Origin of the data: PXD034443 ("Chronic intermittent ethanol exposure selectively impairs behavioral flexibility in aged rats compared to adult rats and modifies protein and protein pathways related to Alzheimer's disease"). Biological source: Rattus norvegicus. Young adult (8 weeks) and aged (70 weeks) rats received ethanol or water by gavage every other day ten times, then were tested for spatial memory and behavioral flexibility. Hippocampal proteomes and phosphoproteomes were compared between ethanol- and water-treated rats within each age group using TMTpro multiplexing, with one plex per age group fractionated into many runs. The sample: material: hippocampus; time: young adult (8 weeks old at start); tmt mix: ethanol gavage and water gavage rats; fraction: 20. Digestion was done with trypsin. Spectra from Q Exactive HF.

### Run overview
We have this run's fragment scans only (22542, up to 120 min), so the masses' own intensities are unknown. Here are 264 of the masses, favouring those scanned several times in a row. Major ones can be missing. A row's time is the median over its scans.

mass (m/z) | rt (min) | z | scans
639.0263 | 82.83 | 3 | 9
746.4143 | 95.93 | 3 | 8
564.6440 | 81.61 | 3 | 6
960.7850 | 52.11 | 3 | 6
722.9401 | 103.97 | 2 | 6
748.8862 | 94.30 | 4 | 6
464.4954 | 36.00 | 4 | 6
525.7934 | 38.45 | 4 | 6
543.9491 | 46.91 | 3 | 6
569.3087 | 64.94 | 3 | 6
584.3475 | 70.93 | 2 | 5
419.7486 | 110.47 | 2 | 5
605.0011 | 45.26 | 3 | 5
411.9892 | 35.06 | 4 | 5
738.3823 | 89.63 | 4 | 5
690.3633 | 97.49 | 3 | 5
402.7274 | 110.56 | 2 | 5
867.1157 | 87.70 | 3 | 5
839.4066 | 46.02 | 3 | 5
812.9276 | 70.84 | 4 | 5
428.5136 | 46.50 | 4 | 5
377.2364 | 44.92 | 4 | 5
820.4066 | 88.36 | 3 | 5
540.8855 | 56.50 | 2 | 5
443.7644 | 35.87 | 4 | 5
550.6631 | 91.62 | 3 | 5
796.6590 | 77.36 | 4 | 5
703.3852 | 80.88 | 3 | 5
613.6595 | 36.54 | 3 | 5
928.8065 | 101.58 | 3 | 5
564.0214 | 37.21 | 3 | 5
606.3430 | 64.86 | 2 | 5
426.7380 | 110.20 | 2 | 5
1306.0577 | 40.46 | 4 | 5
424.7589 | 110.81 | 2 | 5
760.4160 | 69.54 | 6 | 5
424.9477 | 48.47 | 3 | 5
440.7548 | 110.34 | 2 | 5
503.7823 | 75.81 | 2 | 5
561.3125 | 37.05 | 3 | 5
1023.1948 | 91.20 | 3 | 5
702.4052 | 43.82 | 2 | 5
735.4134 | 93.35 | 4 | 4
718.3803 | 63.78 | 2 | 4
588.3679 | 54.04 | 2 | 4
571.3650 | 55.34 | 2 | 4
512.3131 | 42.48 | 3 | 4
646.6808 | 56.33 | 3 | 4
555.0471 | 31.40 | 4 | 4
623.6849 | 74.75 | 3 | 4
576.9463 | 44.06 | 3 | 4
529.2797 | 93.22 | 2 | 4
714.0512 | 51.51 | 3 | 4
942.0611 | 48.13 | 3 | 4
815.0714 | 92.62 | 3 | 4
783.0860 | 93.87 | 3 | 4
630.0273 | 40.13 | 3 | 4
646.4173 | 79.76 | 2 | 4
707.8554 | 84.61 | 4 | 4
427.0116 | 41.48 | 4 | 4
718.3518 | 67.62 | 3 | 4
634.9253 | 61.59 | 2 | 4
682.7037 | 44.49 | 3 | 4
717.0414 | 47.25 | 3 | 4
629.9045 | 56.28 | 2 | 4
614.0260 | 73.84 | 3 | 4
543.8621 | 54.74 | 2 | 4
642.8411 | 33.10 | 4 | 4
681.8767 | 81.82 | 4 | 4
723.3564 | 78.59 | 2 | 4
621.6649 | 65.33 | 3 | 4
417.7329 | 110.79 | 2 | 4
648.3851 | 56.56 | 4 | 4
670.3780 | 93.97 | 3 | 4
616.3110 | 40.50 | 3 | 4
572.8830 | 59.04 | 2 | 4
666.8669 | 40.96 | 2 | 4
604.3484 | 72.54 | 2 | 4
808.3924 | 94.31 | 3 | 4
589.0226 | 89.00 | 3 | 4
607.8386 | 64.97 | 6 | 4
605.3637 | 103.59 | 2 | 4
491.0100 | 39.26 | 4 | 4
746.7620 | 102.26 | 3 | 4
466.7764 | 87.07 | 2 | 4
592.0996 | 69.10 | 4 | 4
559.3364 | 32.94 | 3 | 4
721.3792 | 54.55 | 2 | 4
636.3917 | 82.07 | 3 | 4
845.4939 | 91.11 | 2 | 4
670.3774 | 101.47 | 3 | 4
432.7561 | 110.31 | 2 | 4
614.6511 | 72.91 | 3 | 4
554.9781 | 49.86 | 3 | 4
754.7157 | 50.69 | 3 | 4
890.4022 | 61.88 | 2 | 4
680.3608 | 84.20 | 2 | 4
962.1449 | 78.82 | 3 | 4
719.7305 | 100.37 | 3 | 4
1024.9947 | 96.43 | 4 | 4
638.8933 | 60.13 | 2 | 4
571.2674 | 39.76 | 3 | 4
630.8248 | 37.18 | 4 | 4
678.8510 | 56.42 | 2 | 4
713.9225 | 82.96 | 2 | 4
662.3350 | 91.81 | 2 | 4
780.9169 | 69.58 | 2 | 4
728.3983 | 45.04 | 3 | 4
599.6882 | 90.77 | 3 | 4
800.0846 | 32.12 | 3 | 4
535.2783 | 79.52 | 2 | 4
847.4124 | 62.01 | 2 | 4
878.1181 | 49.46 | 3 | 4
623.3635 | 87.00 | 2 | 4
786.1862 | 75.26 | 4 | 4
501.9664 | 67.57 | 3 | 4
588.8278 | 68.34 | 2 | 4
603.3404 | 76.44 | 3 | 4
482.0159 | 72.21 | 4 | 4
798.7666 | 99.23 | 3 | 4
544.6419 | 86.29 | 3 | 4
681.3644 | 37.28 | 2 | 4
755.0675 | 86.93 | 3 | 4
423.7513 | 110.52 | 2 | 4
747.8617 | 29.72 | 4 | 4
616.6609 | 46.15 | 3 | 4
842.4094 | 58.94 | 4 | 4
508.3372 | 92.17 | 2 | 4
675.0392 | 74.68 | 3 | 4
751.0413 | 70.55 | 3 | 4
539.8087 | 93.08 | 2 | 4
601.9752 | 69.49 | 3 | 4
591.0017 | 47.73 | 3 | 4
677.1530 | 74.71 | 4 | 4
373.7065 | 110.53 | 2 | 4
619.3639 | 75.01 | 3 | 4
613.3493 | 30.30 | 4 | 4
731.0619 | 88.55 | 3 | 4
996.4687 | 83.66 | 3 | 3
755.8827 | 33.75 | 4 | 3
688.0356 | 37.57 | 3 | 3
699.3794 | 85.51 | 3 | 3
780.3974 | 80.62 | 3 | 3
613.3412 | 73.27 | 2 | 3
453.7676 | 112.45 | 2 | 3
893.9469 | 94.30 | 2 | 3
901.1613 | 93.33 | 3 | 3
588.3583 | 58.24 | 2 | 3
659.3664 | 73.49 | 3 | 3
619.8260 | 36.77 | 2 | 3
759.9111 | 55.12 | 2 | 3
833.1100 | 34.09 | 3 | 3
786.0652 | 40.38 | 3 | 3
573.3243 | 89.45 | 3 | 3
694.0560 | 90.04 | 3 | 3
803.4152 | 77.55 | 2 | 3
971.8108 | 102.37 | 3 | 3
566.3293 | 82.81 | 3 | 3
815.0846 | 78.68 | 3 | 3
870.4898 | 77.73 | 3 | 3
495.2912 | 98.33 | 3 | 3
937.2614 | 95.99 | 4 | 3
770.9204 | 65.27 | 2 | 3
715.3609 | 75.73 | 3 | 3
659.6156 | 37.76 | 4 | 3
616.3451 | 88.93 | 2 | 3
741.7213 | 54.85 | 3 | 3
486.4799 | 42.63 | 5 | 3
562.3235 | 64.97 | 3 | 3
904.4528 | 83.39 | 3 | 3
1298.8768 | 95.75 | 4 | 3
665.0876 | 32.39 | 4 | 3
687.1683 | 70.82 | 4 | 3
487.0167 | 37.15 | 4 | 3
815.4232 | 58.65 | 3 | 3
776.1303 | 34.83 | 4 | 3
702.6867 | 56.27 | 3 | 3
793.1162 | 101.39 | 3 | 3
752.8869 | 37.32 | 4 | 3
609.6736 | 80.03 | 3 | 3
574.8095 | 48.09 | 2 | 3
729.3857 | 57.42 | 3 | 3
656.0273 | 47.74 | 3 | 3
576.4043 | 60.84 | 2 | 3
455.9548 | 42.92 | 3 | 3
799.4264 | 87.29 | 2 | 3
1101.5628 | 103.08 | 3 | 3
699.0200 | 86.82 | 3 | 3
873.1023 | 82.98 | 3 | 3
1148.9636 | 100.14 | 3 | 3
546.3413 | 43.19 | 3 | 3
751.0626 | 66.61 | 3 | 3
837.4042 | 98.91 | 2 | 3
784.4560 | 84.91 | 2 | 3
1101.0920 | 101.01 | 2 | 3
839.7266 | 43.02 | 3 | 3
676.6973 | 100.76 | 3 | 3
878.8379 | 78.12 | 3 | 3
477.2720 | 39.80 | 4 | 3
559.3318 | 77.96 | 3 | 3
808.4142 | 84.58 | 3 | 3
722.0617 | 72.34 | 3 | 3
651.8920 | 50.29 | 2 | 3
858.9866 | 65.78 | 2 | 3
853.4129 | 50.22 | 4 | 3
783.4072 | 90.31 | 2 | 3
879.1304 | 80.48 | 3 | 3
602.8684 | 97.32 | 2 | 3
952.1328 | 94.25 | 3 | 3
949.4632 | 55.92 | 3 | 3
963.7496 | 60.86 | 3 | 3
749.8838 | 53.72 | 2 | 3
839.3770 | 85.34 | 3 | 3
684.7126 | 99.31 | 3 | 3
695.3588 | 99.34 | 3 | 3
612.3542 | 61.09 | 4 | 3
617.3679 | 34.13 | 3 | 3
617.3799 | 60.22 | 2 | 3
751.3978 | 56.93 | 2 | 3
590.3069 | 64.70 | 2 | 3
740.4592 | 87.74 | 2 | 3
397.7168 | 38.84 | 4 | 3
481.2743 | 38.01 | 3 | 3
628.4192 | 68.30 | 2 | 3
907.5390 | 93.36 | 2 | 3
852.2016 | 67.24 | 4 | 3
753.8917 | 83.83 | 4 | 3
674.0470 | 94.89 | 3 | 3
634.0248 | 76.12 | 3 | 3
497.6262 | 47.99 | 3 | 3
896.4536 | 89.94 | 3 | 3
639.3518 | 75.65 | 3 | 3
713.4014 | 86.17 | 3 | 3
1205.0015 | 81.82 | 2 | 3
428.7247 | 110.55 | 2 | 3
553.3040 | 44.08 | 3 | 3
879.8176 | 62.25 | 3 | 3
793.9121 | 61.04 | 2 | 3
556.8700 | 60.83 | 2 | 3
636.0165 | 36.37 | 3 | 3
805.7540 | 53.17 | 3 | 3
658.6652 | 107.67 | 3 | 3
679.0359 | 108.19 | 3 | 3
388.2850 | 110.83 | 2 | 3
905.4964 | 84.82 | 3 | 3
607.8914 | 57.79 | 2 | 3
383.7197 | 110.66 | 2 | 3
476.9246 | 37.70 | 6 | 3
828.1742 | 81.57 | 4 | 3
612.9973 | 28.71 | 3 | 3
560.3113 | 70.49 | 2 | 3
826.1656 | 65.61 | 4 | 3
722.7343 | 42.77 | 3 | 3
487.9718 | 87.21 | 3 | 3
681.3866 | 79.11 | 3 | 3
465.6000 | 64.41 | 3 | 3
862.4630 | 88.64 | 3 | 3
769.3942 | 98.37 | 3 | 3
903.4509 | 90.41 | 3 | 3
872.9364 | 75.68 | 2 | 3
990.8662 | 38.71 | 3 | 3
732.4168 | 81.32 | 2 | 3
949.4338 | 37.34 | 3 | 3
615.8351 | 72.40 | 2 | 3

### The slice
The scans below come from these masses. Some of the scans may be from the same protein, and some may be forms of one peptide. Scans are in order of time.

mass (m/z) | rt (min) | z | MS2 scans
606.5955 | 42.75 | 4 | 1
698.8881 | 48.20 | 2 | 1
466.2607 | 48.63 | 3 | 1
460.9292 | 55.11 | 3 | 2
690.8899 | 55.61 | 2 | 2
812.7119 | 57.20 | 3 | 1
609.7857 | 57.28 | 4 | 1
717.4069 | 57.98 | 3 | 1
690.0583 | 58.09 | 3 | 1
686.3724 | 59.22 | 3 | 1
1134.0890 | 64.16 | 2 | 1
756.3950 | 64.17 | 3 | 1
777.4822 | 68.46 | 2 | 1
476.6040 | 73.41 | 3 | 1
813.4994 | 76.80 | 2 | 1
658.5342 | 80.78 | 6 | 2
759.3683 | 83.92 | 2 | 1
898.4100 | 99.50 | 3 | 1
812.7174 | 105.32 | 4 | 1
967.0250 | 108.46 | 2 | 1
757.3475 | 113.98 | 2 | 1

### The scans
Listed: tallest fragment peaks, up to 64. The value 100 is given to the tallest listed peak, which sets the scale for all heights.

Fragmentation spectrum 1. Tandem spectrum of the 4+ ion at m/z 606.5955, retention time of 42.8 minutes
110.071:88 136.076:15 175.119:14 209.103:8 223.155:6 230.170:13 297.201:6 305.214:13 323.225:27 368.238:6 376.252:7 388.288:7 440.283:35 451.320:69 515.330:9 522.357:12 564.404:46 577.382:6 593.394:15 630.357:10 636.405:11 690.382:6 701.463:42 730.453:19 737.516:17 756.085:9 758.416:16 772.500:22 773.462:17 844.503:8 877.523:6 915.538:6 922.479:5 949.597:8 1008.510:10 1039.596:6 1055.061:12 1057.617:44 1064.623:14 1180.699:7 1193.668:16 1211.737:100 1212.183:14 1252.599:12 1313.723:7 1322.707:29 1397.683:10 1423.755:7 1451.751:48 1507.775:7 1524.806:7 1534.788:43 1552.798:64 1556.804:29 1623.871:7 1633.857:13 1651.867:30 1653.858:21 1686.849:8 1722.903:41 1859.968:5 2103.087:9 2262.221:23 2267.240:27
Peak labels: 451.320 -> y1; 564.404 -> y2; 701.463 -> y3; 772.500 -> y4; 1686.849 -> y12; 737.516 -> b1; 949.597 -> b3; 1064.623 -> b4; 1193.668 -> b5; 1322.707 -> b6; 1451.751 -> b7; 1552.798 -> b8; 1651.867 -> b9; 1722.903 -> b10; 1859.968 -> b11; 1534.788 -> b8-H2O; 1633.857 -> b9-H2O; 1423.755 -> a7; 1524.806 -> a8; 1623.871 -> a9; 1212.183 -> precursor^2+; 209.103 -> int. AH; 110.071 -> Imm-H; 305.214 -> intact tag
Putative IDs:
1. [+304.2071]-K[+304.2071]PDDEEETVAHIK[+304.2071], probability 0.99
Protein: RNA-binding protein 34 (Rbm34, Q5M9F1)

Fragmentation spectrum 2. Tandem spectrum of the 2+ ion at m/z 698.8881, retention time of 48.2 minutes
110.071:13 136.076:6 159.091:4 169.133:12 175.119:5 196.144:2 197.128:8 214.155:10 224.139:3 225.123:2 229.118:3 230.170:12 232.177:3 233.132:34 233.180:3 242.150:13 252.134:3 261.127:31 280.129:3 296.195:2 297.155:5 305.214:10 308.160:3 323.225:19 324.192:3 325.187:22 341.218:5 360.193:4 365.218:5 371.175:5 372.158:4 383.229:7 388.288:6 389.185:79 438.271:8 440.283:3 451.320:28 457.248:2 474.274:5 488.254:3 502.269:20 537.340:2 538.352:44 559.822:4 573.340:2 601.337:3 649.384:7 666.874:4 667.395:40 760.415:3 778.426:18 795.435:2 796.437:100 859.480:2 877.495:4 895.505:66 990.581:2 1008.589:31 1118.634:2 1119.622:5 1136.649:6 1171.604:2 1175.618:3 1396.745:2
Peak labels: 451.320 -> y1; 538.352 -> y2; 667.395 -> y3; 796.437 -> y4; 895.505 -> y5; 1008.589 -> y6; 1136.649 -> y7; 261.127 -> b2; 389.185 -> b3; 502.269 -> b4; 601.337 -> b5; 649.384 -> y3-H2O; 778.426 -> y4-H2O; 877.495 -> y5-H2O; 990.581 -> y6-H2O; 1118.634 -> y7-H2O; 1119.622 -> y7-NH3; 559.822 -> y7-H2O^2+; 197.128 -> b2-CH4SO; 325.187 -> b3-CH4SO; 371.175 -> b3-H2O; 372.158 -> b3-NH3; 438.271 -> b4-CH4SO; 537.340 -> b5-CH4SO; 233.132 -> a2; 474.274 -> a4; 573.340 -> a5; 214.155 -> int. LQ-CO; 229.118 -> int. VE; 242.150 -> int. LQ; 341.218 -> int. QLV; 305.214 -> intact tag
Putative IDs:
1. M[+15.9949]LQLVEESK[+304.2071], probability 0.99
Protein: Synaptosomal-associated protein 25 (Snap25, P60881)

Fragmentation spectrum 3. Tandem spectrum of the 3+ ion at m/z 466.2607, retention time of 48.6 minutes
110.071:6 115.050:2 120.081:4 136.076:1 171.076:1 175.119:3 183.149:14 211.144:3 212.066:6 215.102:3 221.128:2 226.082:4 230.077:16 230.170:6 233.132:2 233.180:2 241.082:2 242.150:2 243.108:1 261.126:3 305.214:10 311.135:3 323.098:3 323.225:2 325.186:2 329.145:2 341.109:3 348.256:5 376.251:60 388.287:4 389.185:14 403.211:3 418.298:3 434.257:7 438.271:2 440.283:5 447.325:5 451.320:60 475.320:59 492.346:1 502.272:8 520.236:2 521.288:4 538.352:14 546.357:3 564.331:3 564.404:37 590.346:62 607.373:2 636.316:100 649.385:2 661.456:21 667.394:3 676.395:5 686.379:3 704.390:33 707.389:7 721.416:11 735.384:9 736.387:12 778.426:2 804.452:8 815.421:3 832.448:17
The same neutral mass as scan 2, at another charge and at about the same time. The peaks in common include that scan's b2, b3, b4, y1, y2 and y3.
Peak labels: 451.320 -> y1; 538.352 -> y2; 667.394 -> y3; 261.126 -> b2; 389.185 -> b3; 502.272 -> b4; 649.385 -> y3-H2O; 778.426 -> y4-H2O; 325.186 -> b3-CH4SO; 438.271 -> b4-CH4SO; 233.132 -> a2; 305.214 -> intact tag
Putative IDs:
1. M[+15.9949]LQLVEESK[+304.2071], probability 0.99
Protein: Synaptosomal-associated protein 25 (Snap25, P60881)

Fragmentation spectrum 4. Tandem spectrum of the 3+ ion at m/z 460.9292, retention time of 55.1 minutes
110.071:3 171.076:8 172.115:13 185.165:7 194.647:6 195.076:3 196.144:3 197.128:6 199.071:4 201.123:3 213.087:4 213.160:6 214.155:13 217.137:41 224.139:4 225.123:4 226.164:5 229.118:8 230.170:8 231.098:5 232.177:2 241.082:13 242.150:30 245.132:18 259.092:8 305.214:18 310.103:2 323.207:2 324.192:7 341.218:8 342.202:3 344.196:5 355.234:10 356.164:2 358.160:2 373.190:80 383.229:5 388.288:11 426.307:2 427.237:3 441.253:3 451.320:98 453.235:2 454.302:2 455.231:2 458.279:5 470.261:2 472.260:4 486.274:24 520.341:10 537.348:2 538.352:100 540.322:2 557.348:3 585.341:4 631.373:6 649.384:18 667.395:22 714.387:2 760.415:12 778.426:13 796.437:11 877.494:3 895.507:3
Relative to scan 3, the neutral mass is about 15.99 Da lighter. The peaks in common include that scan's y1, y2 and y3. Moved by the same mass: scan 3's b2 to 245.132, b3 to 373.190, b4 to 486.274.
Peak labels: 451.320 -> y1; 226.164 -> y1^2+; 538.352 -> y2; 667.395 -> y3; 796.437 -> y4; 895.507 -> y5; 245.132 -> b2; 373.190 -> b3; 486.274 -> b4; 585.341 -> b5; 714.387 -> b6; 520.341 -> y2-H2O; 649.384 -> y3-H2O; 778.426 -> y4-H2O; 877.494 -> y5-H2O; 356.164 -> b3-NH3; 217.137 -> a2; 458.279 -> a4; 557.348 -> a5; 185.165 -> int. LV-CO; 201.123 -> int. VE-CO; 213.160 -> int. LV; 214.155 -> int. LQ-CO; 229.118 -> int. VE; 231.098 -> int. EE-CO; 241.082 -> int. EE-H2O; 242.150 -> int. LQ; 259.092 -> int. EE; 324.192 -> int. LVE-H2O; 341.218 -> int. QLV; 342.202 -> int. LVE; 355.234 -> int. LQL; 358.160 -> int. VEE; 454.302 -> int. LQLV; 470.261 -> int. QLVE; 305.214 -> intact tag
Putative IDs:
1. MLQLVEESK[+304.2071], probability 0.99
Protein: Synaptosomal-associated protein 25 (Snap25, P60881)

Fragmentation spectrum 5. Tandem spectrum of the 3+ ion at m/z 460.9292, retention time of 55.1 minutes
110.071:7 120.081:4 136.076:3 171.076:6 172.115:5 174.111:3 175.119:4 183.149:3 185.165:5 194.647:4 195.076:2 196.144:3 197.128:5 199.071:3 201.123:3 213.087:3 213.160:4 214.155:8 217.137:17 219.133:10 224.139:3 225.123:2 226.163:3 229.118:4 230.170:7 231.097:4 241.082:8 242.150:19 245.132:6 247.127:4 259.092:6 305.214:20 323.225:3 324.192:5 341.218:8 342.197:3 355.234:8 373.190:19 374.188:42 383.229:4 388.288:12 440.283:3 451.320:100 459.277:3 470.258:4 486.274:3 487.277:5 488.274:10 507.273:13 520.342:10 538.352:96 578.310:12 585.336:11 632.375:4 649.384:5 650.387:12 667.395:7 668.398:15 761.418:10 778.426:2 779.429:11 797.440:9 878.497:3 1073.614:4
Same precursor as scan 4 and at about the same time. Recurring here: that scan's b2, b3, b4, y1, y1^2+, y2 and y3.
Peak labels: 451.320 -> y1; 226.163 -> y1^2+; 538.352 -> y2; 667.395 -> y3; 245.132 -> b2; 373.190 -> b3; 486.274 -> b4; 520.342 -> y2-H2O; 649.384 -> y3-H2O; 778.426 -> y4-H2O; 217.137 -> a2; 185.165 -> int. LV-CO; 201.123 -> int. VE-CO; 213.160 -> int. LV; 214.155 -> int. LQ-CO; 229.118 -> int. VE; 231.097 -> int. EE-CO; 241.082 -> int. EE-H2O; 242.150 -> int. LQ; 259.092 -> int. EE; 341.218 -> int. QLV; 355.234 -> int. LQL; 470.258 -> int. QLVE; 305.214 -> intact tag
Putative IDs:
1. MLQLVEESK[+304.2071], probability 0.99
Protein: Synaptosomal-associated protein 25 (Snap25, P60881)

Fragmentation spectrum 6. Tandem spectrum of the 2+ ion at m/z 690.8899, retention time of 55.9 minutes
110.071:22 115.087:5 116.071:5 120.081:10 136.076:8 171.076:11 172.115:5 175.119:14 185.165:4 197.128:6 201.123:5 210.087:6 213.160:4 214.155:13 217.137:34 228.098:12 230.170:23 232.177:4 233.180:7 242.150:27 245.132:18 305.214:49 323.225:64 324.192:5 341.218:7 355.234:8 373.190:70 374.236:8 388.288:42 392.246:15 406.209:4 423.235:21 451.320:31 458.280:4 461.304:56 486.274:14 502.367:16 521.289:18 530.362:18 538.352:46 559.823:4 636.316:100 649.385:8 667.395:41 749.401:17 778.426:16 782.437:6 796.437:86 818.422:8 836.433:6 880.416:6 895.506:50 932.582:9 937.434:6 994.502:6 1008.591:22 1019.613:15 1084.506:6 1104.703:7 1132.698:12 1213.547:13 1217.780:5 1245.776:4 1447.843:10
The same neutral mass as scan 4, in a different charge state. Shared peaks include that scan's b2, b3, b4, y1, y2, y3, y4 and y5.
Peak labels: 451.320 -> y1; 538.352 -> y2; 667.395 -> y3; 796.437 -> y4; 895.506 -> y5; 1008.591 -> y6; 245.132 -> b2; 373.190 -> b3; 486.274 -> b4; 649.385 -> y3-H2O; 778.426 -> y4-H2O; 559.823 -> y7-H2O^2+; 217.137 -> a2; 458.280 -> a4; 341.218 -> int. QLV; 355.234 -> int. LQL; 305.214 -> intact tag
Putative IDs:
1. MLQLVEESK[+304.2071], probability 0.99
Protein: Synaptosomal-associated protein 25 (Snap25, P60881)

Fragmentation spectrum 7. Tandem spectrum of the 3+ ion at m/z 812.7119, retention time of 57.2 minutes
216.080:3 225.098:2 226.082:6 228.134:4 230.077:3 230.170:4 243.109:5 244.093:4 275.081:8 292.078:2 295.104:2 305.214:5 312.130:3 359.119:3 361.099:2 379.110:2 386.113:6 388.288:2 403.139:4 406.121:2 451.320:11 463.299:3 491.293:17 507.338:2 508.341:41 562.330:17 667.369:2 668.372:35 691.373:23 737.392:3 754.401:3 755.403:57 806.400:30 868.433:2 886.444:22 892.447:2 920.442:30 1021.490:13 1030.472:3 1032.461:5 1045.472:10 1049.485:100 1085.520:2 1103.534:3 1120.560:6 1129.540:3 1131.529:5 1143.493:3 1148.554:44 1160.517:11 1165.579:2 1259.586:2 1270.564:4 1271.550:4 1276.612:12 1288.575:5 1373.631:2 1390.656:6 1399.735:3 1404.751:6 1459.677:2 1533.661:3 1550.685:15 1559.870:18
Peak labels: 451.320 -> y1; 508.341 -> y2; 668.372 -> y3; 755.403 -> y4; 886.444 -> y5; 1160.517 -> y7; 1288.575 -> y8; 491.293 -> b1; 562.330 -> b2; 691.373 -> b3; 806.400 -> b4; 920.442 -> b5; 1049.485 -> b6; 1148.554 -> b7; 1276.612 -> b8; 1390.656 -> b9; 1550.685 -> b10; 737.392 -> y4-H2O; 868.433 -> y5-H2O; 1143.493 -> y7-NH3; 1270.564 -> y8-H2O; 1271.550 -> y8-NH3; 1032.461 -> b6-NH3; 1131.529 -> b7-NH3; 1259.586 -> b8-NH3; 1373.631 -> b9-NH3; 1533.661 -> b10-NH3; 463.299 -> a1; 892.447 -> a5; 1021.490 -> a6; 1120.560 -> a7; 226.082 -> int. NE-H2O; 228.134 -> int. VQ; 230.077 -> int. DN; 243.109 -> int. QN; 244.093 -> int. NE; 275.081 -> int. NC[+57.0215]; 292.078 -> int. C[+57.0215]M; 359.119 -> int. EDN; 361.099 -> int. C[+57.0215]MS-H2O; 379.110 -> int. C[+57.0215]MS; 403.139 -> int. QNC[+57.0215]; 406.121 -> int. NC[+57.0215]M; 305.214 -> intact tag
Putative IDs:
1. [+304.2071]-WAEDNEVQNC[+57.0215]MSC[+57.0215]GK[+304.2071], probability 0.99
Protein: Early endosome antigen 1 (Eea1, A0A8I6AIN6)

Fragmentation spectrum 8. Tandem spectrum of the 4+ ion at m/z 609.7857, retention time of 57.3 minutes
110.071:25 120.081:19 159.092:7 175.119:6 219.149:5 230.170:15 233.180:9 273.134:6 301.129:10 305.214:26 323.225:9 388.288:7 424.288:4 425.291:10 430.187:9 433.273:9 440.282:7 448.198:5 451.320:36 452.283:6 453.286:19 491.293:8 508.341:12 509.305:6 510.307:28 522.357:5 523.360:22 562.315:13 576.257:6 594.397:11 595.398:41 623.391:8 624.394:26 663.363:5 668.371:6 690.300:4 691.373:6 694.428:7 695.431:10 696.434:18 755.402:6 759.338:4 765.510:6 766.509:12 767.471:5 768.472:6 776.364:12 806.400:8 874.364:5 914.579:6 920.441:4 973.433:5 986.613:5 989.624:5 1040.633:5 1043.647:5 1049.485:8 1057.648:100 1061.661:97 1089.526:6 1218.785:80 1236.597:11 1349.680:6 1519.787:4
The same neutral mass as scan 7, in a different charge state and at about the same time. The peaks in common include that scan's b3, b4, b5, b6, y1, y2, y3 and y4.
Peak labels: 451.320 -> y1; 508.341 -> y2; 668.371 -> y3; 755.402 -> y4; 491.293 -> b1; 691.373 -> b3; 806.400 -> b4; 920.441 -> b5; 1049.485 -> b6; 159.092 -> Imm-W; 305.214 -> intact tag
Putative IDs:
1. [+304.2071]-WAEDNEVQNC[+57.0215]MSC[+57.0215]GK[+304.2071], probability 0.90
Protein: Early endosome antigen 1 (Eea1, A0A8I6AIN6)

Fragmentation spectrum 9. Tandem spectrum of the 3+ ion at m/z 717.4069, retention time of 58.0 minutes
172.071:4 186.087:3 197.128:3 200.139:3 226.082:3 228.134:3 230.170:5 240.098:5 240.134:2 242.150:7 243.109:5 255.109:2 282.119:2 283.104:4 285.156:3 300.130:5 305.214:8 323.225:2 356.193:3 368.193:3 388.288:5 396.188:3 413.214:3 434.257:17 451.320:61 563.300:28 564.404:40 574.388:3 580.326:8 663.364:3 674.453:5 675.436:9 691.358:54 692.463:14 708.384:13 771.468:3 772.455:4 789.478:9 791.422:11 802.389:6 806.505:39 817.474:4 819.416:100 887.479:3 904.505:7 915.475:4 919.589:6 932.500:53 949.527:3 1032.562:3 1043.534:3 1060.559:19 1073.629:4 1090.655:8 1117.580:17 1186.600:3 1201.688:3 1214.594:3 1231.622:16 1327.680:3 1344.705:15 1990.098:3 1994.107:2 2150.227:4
Peak labels: 451.320 -> y1; 564.404 -> y2; 692.463 -> y3; 806.505 -> y4; 919.589 -> y5; 1090.655 -> y7; 434.257 -> b1; 563.300 -> b2; 691.358 -> b3; 819.416 -> b4; 932.500 -> b5; 1060.559 -> b6; 1117.580 -> b7; 1231.622 -> b8; 1344.705 -> b9; 674.453 -> y3-H2O; 675.436 -> y3-NH3; 789.478 -> y4-NH3; 1073.629 -> y7-NH3; 1201.688 -> y8-NH3; 802.389 -> b4-NH3; 915.475 -> b5-NH3; 1043.534 -> b6-NH3; 1214.594 -> b8-NH3; 1327.680 -> b9-NH3; 663.364 -> a3; 791.422 -> a4; 904.505 -> a5; 1032.562 -> a6; 172.071 -> int. GN; 186.087 -> int. QG; 200.139 -> int. NI-CO; 228.134 -> int. NI; 242.150 -> int. QL; 243.109 -> int. NQ; 285.156 -> int. GNI; 300.130 -> int. QGN; 356.193 -> int. INQ; 413.214 -> int. LQGN; 305.214 -> intact tag
Putative IDs:
1. [+304.2071]-EEQQLQGNINQLK[+304.2071], probability 0.99
Protein: Early endosome antigen 1 (Eea1, A0A8I6AIN6)

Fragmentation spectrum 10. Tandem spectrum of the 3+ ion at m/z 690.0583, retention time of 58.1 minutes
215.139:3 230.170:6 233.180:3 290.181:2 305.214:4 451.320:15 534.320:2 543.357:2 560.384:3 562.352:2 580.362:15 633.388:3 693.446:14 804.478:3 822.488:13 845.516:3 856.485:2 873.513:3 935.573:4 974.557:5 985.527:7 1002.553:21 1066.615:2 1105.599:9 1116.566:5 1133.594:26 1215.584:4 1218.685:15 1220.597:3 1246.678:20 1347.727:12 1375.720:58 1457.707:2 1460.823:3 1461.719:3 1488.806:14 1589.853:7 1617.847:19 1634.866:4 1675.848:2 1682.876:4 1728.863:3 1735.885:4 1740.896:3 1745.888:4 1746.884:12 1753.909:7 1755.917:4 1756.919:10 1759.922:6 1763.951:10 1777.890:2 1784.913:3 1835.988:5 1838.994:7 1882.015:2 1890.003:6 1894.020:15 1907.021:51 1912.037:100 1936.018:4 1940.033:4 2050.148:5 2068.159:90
Peak labels: 451.320 -> y1; 580.362 -> y2; 693.446 -> y3; 822.488 -> y4; 935.573 -> y5; 1066.615 -> y6; 560.384 -> b2; 873.513 -> b5; 1002.553 -> b6; 1133.594 -> b7; 1246.678 -> b8; 1375.720 -> b9; 1488.806 -> b10; 1617.847 -> b11; 562.352 -> y2-H2O; 804.478 -> y4-H2O; 543.357 -> b2-NH3; 856.485 -> b5-NH3; 985.527 -> b6-NH3; 1116.566 -> b7-NH3; 845.516 -> a5; 974.557 -> a6; 1105.599 -> a7; 1218.685 -> a8; 1347.727 -> a9; 1589.853 -> a11; 2068.159 -> precursor; 305.214 -> intact tag
Putative IDs:
1. [+304.2071]-VRPSEEMIELEK[+304.2071], probability 0.99
Protein: Paralemmin A kinase anchor protein (Pakap, A0A8I6ADB4)

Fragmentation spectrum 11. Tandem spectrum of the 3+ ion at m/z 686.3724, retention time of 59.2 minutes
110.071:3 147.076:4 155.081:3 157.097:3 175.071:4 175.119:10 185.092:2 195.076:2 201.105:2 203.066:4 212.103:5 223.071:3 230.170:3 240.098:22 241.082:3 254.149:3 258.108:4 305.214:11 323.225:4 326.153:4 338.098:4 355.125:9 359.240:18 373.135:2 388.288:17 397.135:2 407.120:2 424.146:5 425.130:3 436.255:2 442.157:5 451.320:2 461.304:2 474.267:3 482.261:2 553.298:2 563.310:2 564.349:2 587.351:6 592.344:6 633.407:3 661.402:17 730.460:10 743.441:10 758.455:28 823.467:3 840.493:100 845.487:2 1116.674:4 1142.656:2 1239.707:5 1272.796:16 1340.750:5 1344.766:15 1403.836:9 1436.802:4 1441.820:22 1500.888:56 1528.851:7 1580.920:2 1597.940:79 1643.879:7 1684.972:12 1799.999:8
Peak labels: 175.119 -> y1; 359.240 -> y3; 474.267 -> y4; 587.351 -> y5; 743.441 -> y7; 840.493 -> y8; 1272.796 -> y9; 1403.836 -> y10; 1500.888 -> y11; 1597.940 -> y12; 1684.972 -> y13; 1799.999 -> y14; 258.108 -> b2; 373.135 -> b3; 823.467 -> y8-NH3; 1580.920 -> y12-NH3; 240.098 -> b2-H2O; 241.082 -> b2-NH3; 355.125 -> b3-H2O; 442.157 -> b4-H2O; 155.081 -> int. PG; 157.097 -> int. GV; 175.071 -> int. DS-CO; 185.092 -> int. SP; 203.066 -> int. DS; 254.149 -> int. PGV; 326.153 -> int. PPM; 482.261 -> int. PGVLD; 553.298 -> int. PGVLDA; 564.349 -> int. MK[+304.2071]; 661.402 -> int. PMK[+304.2071]; 758.455 -> int. PPMK[+304.2071]; 305.214 -> intact tag
Putative IDs:
1. EQDSPPMK[+304.2071]PGVLDAIR, probability 0.99
Protein: Reticulon-1 (Rtn1, Q64548)

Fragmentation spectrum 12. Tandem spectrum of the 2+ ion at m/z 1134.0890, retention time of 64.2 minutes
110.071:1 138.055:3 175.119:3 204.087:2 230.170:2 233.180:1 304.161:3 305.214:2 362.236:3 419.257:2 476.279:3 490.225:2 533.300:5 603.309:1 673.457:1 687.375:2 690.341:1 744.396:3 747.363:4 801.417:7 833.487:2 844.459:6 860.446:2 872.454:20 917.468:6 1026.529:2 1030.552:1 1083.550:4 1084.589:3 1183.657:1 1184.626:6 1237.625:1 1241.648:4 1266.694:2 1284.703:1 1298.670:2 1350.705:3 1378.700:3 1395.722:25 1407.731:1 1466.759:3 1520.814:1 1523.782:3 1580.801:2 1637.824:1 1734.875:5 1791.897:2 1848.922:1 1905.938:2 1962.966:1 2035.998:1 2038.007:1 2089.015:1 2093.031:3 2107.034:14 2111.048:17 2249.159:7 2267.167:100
Peak labels: 175.119 -> y1; 304.161 -> y2; 490.225 -> y4; 603.309 -> y5; 690.341 -> y6; 747.363 -> y7; 860.446 -> y8; 917.468 -> y9; 1030.552 -> y10; 1184.626 -> y12; 1241.648 -> y13; 1298.670 -> y14; 1395.722 -> y15; 1466.759 -> y16; 1523.782 -> y17; 1580.801 -> y18; 1637.824 -> y19; 1734.875 -> y20; 1791.897 -> y21; 1848.922 -> y22; 1905.938 -> y23; 362.236 -> b1; 419.257 -> b2; 476.279 -> b3; 533.300 -> b4; 687.375 -> b6; 744.396 -> b7; 801.417 -> b8; 872.454 -> b9; 1026.529 -> b11; 1083.550 -> b12; 1237.625 -> b14; 1350.705 -> b15; 1407.731 -> b16; 1520.814 -> b17; 1378.700 -> y15-NH3; 844.459 -> a9; 2267.167 -> precursor; 305.214 -> intact tag
Putative IDs:
1. [+304.2071]-GGGGPGGGAPGGPGLGLGSLGEER, probability 0.99
Protein: Neuroligin-2 (Nlgn2, Q62888)

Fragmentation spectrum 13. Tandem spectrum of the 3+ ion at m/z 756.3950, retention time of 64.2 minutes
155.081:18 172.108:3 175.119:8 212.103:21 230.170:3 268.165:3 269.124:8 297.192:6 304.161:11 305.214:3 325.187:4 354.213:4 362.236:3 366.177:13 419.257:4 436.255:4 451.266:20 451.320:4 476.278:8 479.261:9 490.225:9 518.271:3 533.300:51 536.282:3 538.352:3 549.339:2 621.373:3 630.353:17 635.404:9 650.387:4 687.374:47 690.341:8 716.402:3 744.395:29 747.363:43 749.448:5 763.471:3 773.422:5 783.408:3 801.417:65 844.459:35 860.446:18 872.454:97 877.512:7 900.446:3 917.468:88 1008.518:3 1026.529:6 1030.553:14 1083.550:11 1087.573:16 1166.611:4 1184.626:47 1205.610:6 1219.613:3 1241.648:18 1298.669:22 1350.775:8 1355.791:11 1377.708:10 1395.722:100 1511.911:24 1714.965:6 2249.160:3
Same neutral mass as scan 12, at another charge and at about the same time. Recurring here: that scan's y7, y8, y9, y10, y12, y13, y14 and y15.
Peak labels: 175.119 -> y1; 304.161 -> y2; 490.225 -> y4; 690.341 -> y6; 747.363 -> y7; 860.446 -> y8; 917.468 -> y9; 1030.553 -> y10; 1087.573 -> y11; 1184.626 -> y12; 1241.648 -> y13; 1298.669 -> y14; 1395.722 -> y15; 362.236 -> b1; 419.257 -> b2; 476.278 -> b3; 533.300 -> b4; 630.353 -> b5; 687.374 -> b6; 744.395 -> b7; 801.417 -> b8; 872.454 -> b9; 1026.529 -> b11; 1083.550 -> b12; 900.446 -> y9-NH3; 1166.611 -> y12-H2O; 1377.708 -> y15-H2O; 783.408 -> b8-H2O; 1008.518 -> b11-H2O; 1219.613 -> b14-H2O; 716.402 -> a7; 773.422 -> a8; 844.459 -> a9; 155.081 -> int. GP; 212.103 -> int. GGP; 268.165 -> int. PGL; 269.124 -> int. GGGP; 325.187 -> int. GPGL; 366.177 -> int. PGGPG; 479.261 -> int. PGGPGL; 305.214 -> intact tag
Putative IDs:
1. [+304.2071]-GGGGPGGGAPGGPGLGLGSLGEER, probability 0.99
Protein: Neuroligin-2 (Nlgn2, Q62888)

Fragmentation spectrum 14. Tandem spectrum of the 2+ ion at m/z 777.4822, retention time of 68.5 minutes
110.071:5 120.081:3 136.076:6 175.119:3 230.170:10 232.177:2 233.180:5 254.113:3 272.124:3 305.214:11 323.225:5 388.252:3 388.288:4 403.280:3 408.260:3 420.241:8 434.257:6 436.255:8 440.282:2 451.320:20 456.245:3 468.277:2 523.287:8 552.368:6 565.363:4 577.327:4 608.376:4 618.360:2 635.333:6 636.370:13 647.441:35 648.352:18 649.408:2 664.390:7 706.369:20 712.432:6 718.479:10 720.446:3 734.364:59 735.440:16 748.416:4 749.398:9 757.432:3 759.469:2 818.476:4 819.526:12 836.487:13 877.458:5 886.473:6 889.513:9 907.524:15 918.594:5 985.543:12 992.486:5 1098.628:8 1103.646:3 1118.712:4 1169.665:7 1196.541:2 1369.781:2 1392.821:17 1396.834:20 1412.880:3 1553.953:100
Peak labels: 451.320 -> y1; 647.441 -> y3; 718.479 -> y4; 819.526 -> y5; 918.594 -> y6; 1118.712 -> y8; 436.255 -> b1; 523.287 -> b2; 636.370 -> b3; 735.440 -> b4; 836.487 -> b5; 907.524 -> b6; 1103.646 -> b8; 618.360 -> b3-H2O; 818.476 -> b5-H2O; 889.513 -> b6-H2O; 408.260 -> a1; 608.376 -> a3; 1553.953 -> precursor; 305.214 -> intact tag
Putative IDs:
1. [+304.2071]-MSLVTAPVK[+304.2071], probability 0.99
Protein: Reticulon-1 (Rtn1, Q64548)

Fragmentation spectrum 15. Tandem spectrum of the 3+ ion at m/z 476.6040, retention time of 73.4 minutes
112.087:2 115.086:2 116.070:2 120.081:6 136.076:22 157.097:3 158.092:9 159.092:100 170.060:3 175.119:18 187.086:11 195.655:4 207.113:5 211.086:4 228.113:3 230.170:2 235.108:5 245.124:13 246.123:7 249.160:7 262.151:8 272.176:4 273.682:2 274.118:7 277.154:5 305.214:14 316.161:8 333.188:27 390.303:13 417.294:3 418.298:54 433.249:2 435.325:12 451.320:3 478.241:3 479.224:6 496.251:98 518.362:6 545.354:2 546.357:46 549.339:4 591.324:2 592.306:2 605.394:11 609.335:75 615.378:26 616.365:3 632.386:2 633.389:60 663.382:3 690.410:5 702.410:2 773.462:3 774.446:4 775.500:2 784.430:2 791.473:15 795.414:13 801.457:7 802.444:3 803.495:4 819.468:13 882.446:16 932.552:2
Peak labels: 175.119 -> y1; 262.151 -> y2; 333.188 -> y3; 496.251 -> y4; 609.335 -> y5; 795.414 -> y6; 882.446 -> y7; 418.298 -> b1; 546.357 -> b2; 633.389 -> b3; 819.468 -> b4; 932.552 -> b5; 158.092 -> y1-NH3; 245.124 -> y2-NH3; 316.161 -> y3-NH3; 478.241 -> y4-H2O; 479.224 -> y4-NH3; 591.324 -> y5-H2O; 592.306 -> y5-NH3; 615.378 -> b3-H2O; 616.365 -> b3-NH3; 801.457 -> b4-H2O; 802.444 -> b4-NH3; 390.303 -> a1; 518.362 -> a2; 605.394 -> a3; 791.473 -> a4; 207.113 -> int. YA-CO; 235.108 -> int. YA; 246.123 -> int. SW-CO; 249.160 -> int. LY-CO; 274.118 -> int. SW; 277.154 -> int. LY; 112.087 -> Imm-R-NH3; 136.076 -> Imm-Y; 159.092 -> Imm-W; 305.214 -> intact tag
Putative IDs:
1. [+304.2071]-LQSWLYASR, probability 0.99
Protein: NADH dehydrogenase [ubiquinone] 1 alpha subcomplex subunit 10, mitochondrial (Ndufa10, Q561S0)

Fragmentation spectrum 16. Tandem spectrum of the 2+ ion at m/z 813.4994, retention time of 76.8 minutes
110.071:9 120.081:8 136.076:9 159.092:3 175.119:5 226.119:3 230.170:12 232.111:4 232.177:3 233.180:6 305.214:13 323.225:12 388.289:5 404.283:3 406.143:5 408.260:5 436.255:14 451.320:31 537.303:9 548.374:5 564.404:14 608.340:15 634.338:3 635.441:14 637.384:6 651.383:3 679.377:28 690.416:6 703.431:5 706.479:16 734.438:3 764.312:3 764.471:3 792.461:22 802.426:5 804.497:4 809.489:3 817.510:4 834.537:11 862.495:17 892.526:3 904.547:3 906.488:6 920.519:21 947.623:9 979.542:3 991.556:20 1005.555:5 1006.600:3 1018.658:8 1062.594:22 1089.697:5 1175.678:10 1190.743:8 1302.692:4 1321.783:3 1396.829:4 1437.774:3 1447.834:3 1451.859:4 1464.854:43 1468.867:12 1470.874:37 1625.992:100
Peak labels: 451.320 -> y1; 564.404 -> y2; 635.441 -> y3; 706.479 -> y4; 834.537 -> y5; 947.623 -> y6; 1018.658 -> y7; 1089.697 -> y8; 1190.743 -> y9; 436.255 -> b1; 537.303 -> b2; 608.340 -> b3; 679.377 -> b4; 792.461 -> b5; 920.519 -> b6; 991.556 -> b7; 1062.594 -> b8; 1175.678 -> b9; 817.510 -> y5-NH3; 408.260 -> a1; 651.383 -> a4; 764.471 -> a5; 892.526 -> a6; 804.497 -> precursor-H2O^2+; 1625.992 -> precursor; 305.214 -> intact tag
Putative IDs:
1. [+304.2071]-MTAALQAALK[+304.2071], probability 0.99
Protein: Actin-related protein 2/3 complex subunit 5 (Arpc5, Q4KLF8)

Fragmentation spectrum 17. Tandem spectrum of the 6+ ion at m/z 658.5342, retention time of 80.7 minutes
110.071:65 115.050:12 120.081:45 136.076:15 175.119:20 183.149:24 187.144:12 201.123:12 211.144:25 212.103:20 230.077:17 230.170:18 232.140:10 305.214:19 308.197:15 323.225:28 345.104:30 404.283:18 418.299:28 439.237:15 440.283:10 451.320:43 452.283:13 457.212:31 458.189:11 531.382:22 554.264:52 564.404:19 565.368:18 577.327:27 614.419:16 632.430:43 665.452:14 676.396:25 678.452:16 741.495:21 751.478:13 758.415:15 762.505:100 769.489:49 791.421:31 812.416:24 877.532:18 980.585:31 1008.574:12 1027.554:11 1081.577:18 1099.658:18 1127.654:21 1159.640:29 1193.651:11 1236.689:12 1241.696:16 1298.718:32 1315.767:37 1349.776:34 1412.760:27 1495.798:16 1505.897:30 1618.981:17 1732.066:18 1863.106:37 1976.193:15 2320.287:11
Peak labels: -
Putative IDs: unassigned

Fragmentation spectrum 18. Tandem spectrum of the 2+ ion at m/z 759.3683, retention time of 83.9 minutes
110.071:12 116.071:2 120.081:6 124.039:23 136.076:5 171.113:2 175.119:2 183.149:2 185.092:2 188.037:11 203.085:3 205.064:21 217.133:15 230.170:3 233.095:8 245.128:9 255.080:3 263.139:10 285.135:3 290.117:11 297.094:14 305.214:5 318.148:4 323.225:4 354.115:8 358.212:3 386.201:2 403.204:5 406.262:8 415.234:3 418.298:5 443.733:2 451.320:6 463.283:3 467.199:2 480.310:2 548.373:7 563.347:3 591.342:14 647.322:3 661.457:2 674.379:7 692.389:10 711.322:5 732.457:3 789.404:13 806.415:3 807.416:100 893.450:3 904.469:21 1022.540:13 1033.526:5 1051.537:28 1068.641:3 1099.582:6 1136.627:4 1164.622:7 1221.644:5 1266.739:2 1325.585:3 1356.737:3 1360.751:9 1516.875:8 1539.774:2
Peak labels: 297.094 -> y2; 354.115 -> y3; 467.199 -> y4; 711.322 -> y6; 406.262 -> b1; 463.283 -> b2; 591.342 -> b3; 692.389 -> b4; 807.416 -> b5; 904.469 -> b6; 1051.537 -> b7; 1164.622 -> b8; 1221.644 -> b9; 233.095 -> y2-CH4SO; 290.117 -> y3-CH4SO; 403.204 -> y4-CH4SO; 647.322 -> y6-CH4SO; 674.379 -> b4-H2O; 789.404 -> b5-H2O; 1033.526 -> b7-H2O; 563.347 -> a3; 1136.627 -> a8; 171.113 -> int. LG; 205.064 -> int. GM[+15.9949]; 217.133 -> int. PF-CO; 245.128 -> int. PF; 318.148 -> int. LGM[+15.9949]; 358.212 -> int. PFL; 415.234 -> int. PFLG; 120.081 -> Imm-F; 305.214 -> intact tag
Putative IDs:
1. [+304.2071]-TGQTDPFLGM[+15.9949]M, probability 0.60
2. [+304.2071]-TGQTDPFLGMM[+15.9949], probability 0.35
These differ only in where the modification sits.
Protein: NAD-dependent protein deacetylase sirtuin-2 (Sirt2, Q5RJQ4)

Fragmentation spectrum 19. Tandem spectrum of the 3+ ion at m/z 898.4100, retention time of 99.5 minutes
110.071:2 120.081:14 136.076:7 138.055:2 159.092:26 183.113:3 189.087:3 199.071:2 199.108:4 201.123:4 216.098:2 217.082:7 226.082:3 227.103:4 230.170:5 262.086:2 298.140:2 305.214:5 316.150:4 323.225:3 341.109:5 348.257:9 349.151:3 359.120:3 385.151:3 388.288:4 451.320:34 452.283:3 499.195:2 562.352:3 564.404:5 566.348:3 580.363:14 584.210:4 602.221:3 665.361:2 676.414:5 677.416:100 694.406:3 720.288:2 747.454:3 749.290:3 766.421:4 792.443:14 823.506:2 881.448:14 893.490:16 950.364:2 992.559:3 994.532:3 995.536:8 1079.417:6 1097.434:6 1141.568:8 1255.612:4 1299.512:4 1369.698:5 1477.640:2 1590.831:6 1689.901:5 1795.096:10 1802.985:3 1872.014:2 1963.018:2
Peak labels: 451.320 -> y1; 580.363 -> y2; 677.416 -> y3; 792.443 -> y4; 893.490 -> y5; 992.559 -> y6; 359.120 -> b3; 602.221 -> b5; 749.290 -> b6; 950.364 -> b8; 1097.434 -> b9; 1299.512 -> b11; 562.352 -> y2-H2O; 226.082 -> b2-H2O; 341.109 -> b3-H2O; 584.210 -> b5-H2O; 1079.417 -> b9-H2O; 216.098 -> a2; 183.113 -> int. VT-H2O; 189.087 -> int. SE-CO; 199.071 -> int. SE-H2O; 199.108 -> int. PE-CO; 201.123 -> int. VT; 217.082 -> int. SE; 227.103 -> int. PE; 298.140 -> int. SEV-H2O; 316.150 -> int. SEV; 349.151 -> int. FSN; 120.081 -> Imm-F; 159.092 -> Imm-W; 305.214 -> intact tag
Putative IDs:
1. ENDWGFSNFMAWSEVTDPEK[+304.2071], probability 0.99
Protein: Ubiquitin carboxyl-terminal hydrolase 7 (Usp7, Q4VSI4)

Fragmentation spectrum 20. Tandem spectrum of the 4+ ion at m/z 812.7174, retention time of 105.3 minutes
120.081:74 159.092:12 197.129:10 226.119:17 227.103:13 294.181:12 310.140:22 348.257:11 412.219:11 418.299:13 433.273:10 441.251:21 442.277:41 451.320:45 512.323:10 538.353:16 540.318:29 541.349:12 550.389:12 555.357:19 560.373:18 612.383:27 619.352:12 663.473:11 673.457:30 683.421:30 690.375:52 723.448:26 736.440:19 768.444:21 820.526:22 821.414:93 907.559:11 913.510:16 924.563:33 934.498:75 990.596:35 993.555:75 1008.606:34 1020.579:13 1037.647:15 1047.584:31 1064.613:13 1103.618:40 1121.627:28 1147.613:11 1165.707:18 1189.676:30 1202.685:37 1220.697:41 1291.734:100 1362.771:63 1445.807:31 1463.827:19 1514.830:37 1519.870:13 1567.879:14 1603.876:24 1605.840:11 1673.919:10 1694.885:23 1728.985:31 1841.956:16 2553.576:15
Peak labels: 451.320 -> y1; 538.353 -> y2; 768.444 -> y4; 993.555 -> y6; 1189.676 -> y8; 1728.985 -> y13; 418.299 -> b1; 560.373 -> b3; 673.457 -> b4; 820.526 -> b5; 907.559 -> b6; 1008.606 -> b7; 1519.870 -> b12; 990.596 -> b7-H2O; 294.181 -> int. PPV; 441.251 -> int. PPVF; 540.318 -> int. PPVFV; 120.081 -> Imm-F
Putative IDs:
1. [+304.2071]-LAALFSTPETLAPPVFVPVPQETSK[+304.2071], probability 0.99
Protein: RNA-binding protein 34 (Rbm34, Q5M9F1)

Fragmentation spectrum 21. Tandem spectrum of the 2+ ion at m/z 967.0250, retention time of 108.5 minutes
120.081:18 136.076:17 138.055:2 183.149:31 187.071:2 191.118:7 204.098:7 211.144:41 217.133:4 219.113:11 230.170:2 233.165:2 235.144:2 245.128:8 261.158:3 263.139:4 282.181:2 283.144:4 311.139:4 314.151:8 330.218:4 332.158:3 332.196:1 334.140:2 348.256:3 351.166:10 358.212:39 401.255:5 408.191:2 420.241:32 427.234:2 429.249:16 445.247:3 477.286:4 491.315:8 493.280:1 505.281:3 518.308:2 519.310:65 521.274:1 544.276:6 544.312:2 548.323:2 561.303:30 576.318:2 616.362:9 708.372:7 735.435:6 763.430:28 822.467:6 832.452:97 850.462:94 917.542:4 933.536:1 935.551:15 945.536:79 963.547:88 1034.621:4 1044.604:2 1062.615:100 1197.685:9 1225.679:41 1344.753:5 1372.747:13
Peak labels: 204.098 -> y2; 351.166 -> y3; 561.303 -> y5; 708.372 -> y6; 420.241 -> b1; 519.310 -> b2; 616.362 -> b3; 763.430 -> b4; 850.462 -> b5; 963.547 -> b6; 1062.615 -> b7; 1225.679 -> b8; 1372.747 -> b9; 187.071 -> y2-NH3; 334.140 -> y3-NH3; 544.276 -> y5-NH3; 832.452 -> b5-H2O; 945.536 -> b6-H2O; 1044.604 -> b7-H2O; 491.315 -> a2; 735.435 -> a4; 822.467 -> a5; 935.551 -> a6; 1034.621 -> a7; 1197.685 -> a8; 1344.753 -> a9; 183.149 -> int. PL-CO; 191.118 -> int. FA-CO; 211.144 -> int. PL; 217.133 -> int. PF-CO; 219.113 -> int. FA; 233.165 -> int. LF-CO; 235.144 -> int. VY-CO; 245.128 -> int. PF; 261.158 -> int. LF; 263.139 -> int. VY; 283.144 -> int. YF-CO; 311.139 -> int. YF; 314.151 -> int. PFS-H2O; 332.158 -> int. PFS; 332.196 -> int. LFA; 358.212 -> int. FPL; 408.191 -> int. YFP; 429.249 -> int. PLFA; 445.247 -> int. PFSI; 505.281 -> int. FPLF; 521.274 -> int. YFPL; 544.312 -> int. PFSIV; 120.081 -> Imm-F; 136.076 -> Imm-Y
Putative IDs:
1. [+304.2071]-DVPFSIVYFPLFAN, probability 0.99
Protein: Mitochondrial glutamate carrier 1 (Slc25a22, A0A0G2K5L2)

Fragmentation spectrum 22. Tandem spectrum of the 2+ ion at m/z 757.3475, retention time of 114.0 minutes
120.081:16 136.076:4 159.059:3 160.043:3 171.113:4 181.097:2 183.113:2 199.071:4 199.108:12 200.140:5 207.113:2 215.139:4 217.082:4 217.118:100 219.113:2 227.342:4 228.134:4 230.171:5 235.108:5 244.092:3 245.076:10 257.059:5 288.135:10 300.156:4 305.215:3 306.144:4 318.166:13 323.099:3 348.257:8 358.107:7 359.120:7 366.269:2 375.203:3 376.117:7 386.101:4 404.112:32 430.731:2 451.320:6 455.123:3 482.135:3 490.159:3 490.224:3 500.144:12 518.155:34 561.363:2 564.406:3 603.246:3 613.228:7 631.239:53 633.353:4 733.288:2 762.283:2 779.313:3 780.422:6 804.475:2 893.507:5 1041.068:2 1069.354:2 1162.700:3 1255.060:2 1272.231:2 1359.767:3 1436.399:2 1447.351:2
Peak labels: -
Putative IDs: no peptide assigned

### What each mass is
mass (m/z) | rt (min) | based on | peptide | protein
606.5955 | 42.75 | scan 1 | [+304.2071]-K[+304.2071]PDDEEETVAHIK[+304.2071] | Rbm34
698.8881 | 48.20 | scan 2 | M[+15.9949]LQLVEESK[+304.2071] | Snap25
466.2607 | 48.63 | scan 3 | M[+15.9949]LQLVEESK[+304.2071] | Snap25
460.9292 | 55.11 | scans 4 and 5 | MLQLVEESK[+304.2071] | Snap25
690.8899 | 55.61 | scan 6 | MLQLVEESK[+304.2071] | Snap25
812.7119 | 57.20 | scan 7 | [+304.2071]-WAEDNEVQNC[+57.0215]MSC[+57.0215]GK[+304.2071] | Eea1
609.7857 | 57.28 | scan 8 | [+304.2071]-WAEDNEVQNC[+57.0215]MSC[+57.0215]GK[+304.2071] | Eea1
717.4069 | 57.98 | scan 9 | [+304.2071]-EEQQLQGNINQLK[+304.2071] | Eea1
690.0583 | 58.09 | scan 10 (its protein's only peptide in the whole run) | [+304.2071]-VRPSEEMIELEK[+304.2071] | Pakap (rests on one peptide)
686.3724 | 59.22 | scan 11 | EQDSPPMK[+304.2071]PGVLDAIR | Rtn1
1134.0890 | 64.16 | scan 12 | [+304.2071]-GGGGPGGGAPGGPGLGLGSLGEER | Nlgn2
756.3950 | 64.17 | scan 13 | [+304.2071]-GGGGPGGGAPGGPGLGLGSLGEER | Nlgn2
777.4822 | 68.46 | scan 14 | [+304.2071]-MSLVTAPVK[+304.2071] | Rtn1
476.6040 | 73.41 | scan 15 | [+304.2071]-LQSWLYASR | Ndufa10
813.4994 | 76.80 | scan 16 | [+304.2071]-MTAALQAALK[+304.2071] | Arpc5
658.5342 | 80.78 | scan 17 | unassigned | -
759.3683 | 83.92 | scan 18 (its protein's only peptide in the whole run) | [+304.2071]-TGQTDPFLGM[+15.9949]M (site uncertain) | Sirt2 (rests on one peptide)
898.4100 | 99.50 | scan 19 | ENDWGFSNFMAWSEVTDPEK[+304.2071] | Usp7
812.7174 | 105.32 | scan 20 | [+304.2071]-LAALFSTPETLAPPVFVPVPQETSK[+304.2071] | Rbm34
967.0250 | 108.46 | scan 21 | [+304.2071]-DVPFSIVYFPLFAN | Slc25a22
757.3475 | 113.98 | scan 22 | unassigned | -

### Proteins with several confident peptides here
- Scans 1 and 20: 2 peptides of RNA-binding protein 34 (Rbm34, Q5M9F1). These scans cover residues 54-78 and 81-93 of its 428 residues.
- Scans 7, 8 and 9: 2 peptides of Early endosome antigen 1 (Eea1, A0A8I6AIN6). These scans cover residues 1100-1112 and 1496-1510 of its 1558 residues.
- Scans 11 and 14: 2 peptides of Reticulon-1 (Rtn1, Q64548). These scans cover residues 272-280 and 482-497 of its 777 residues.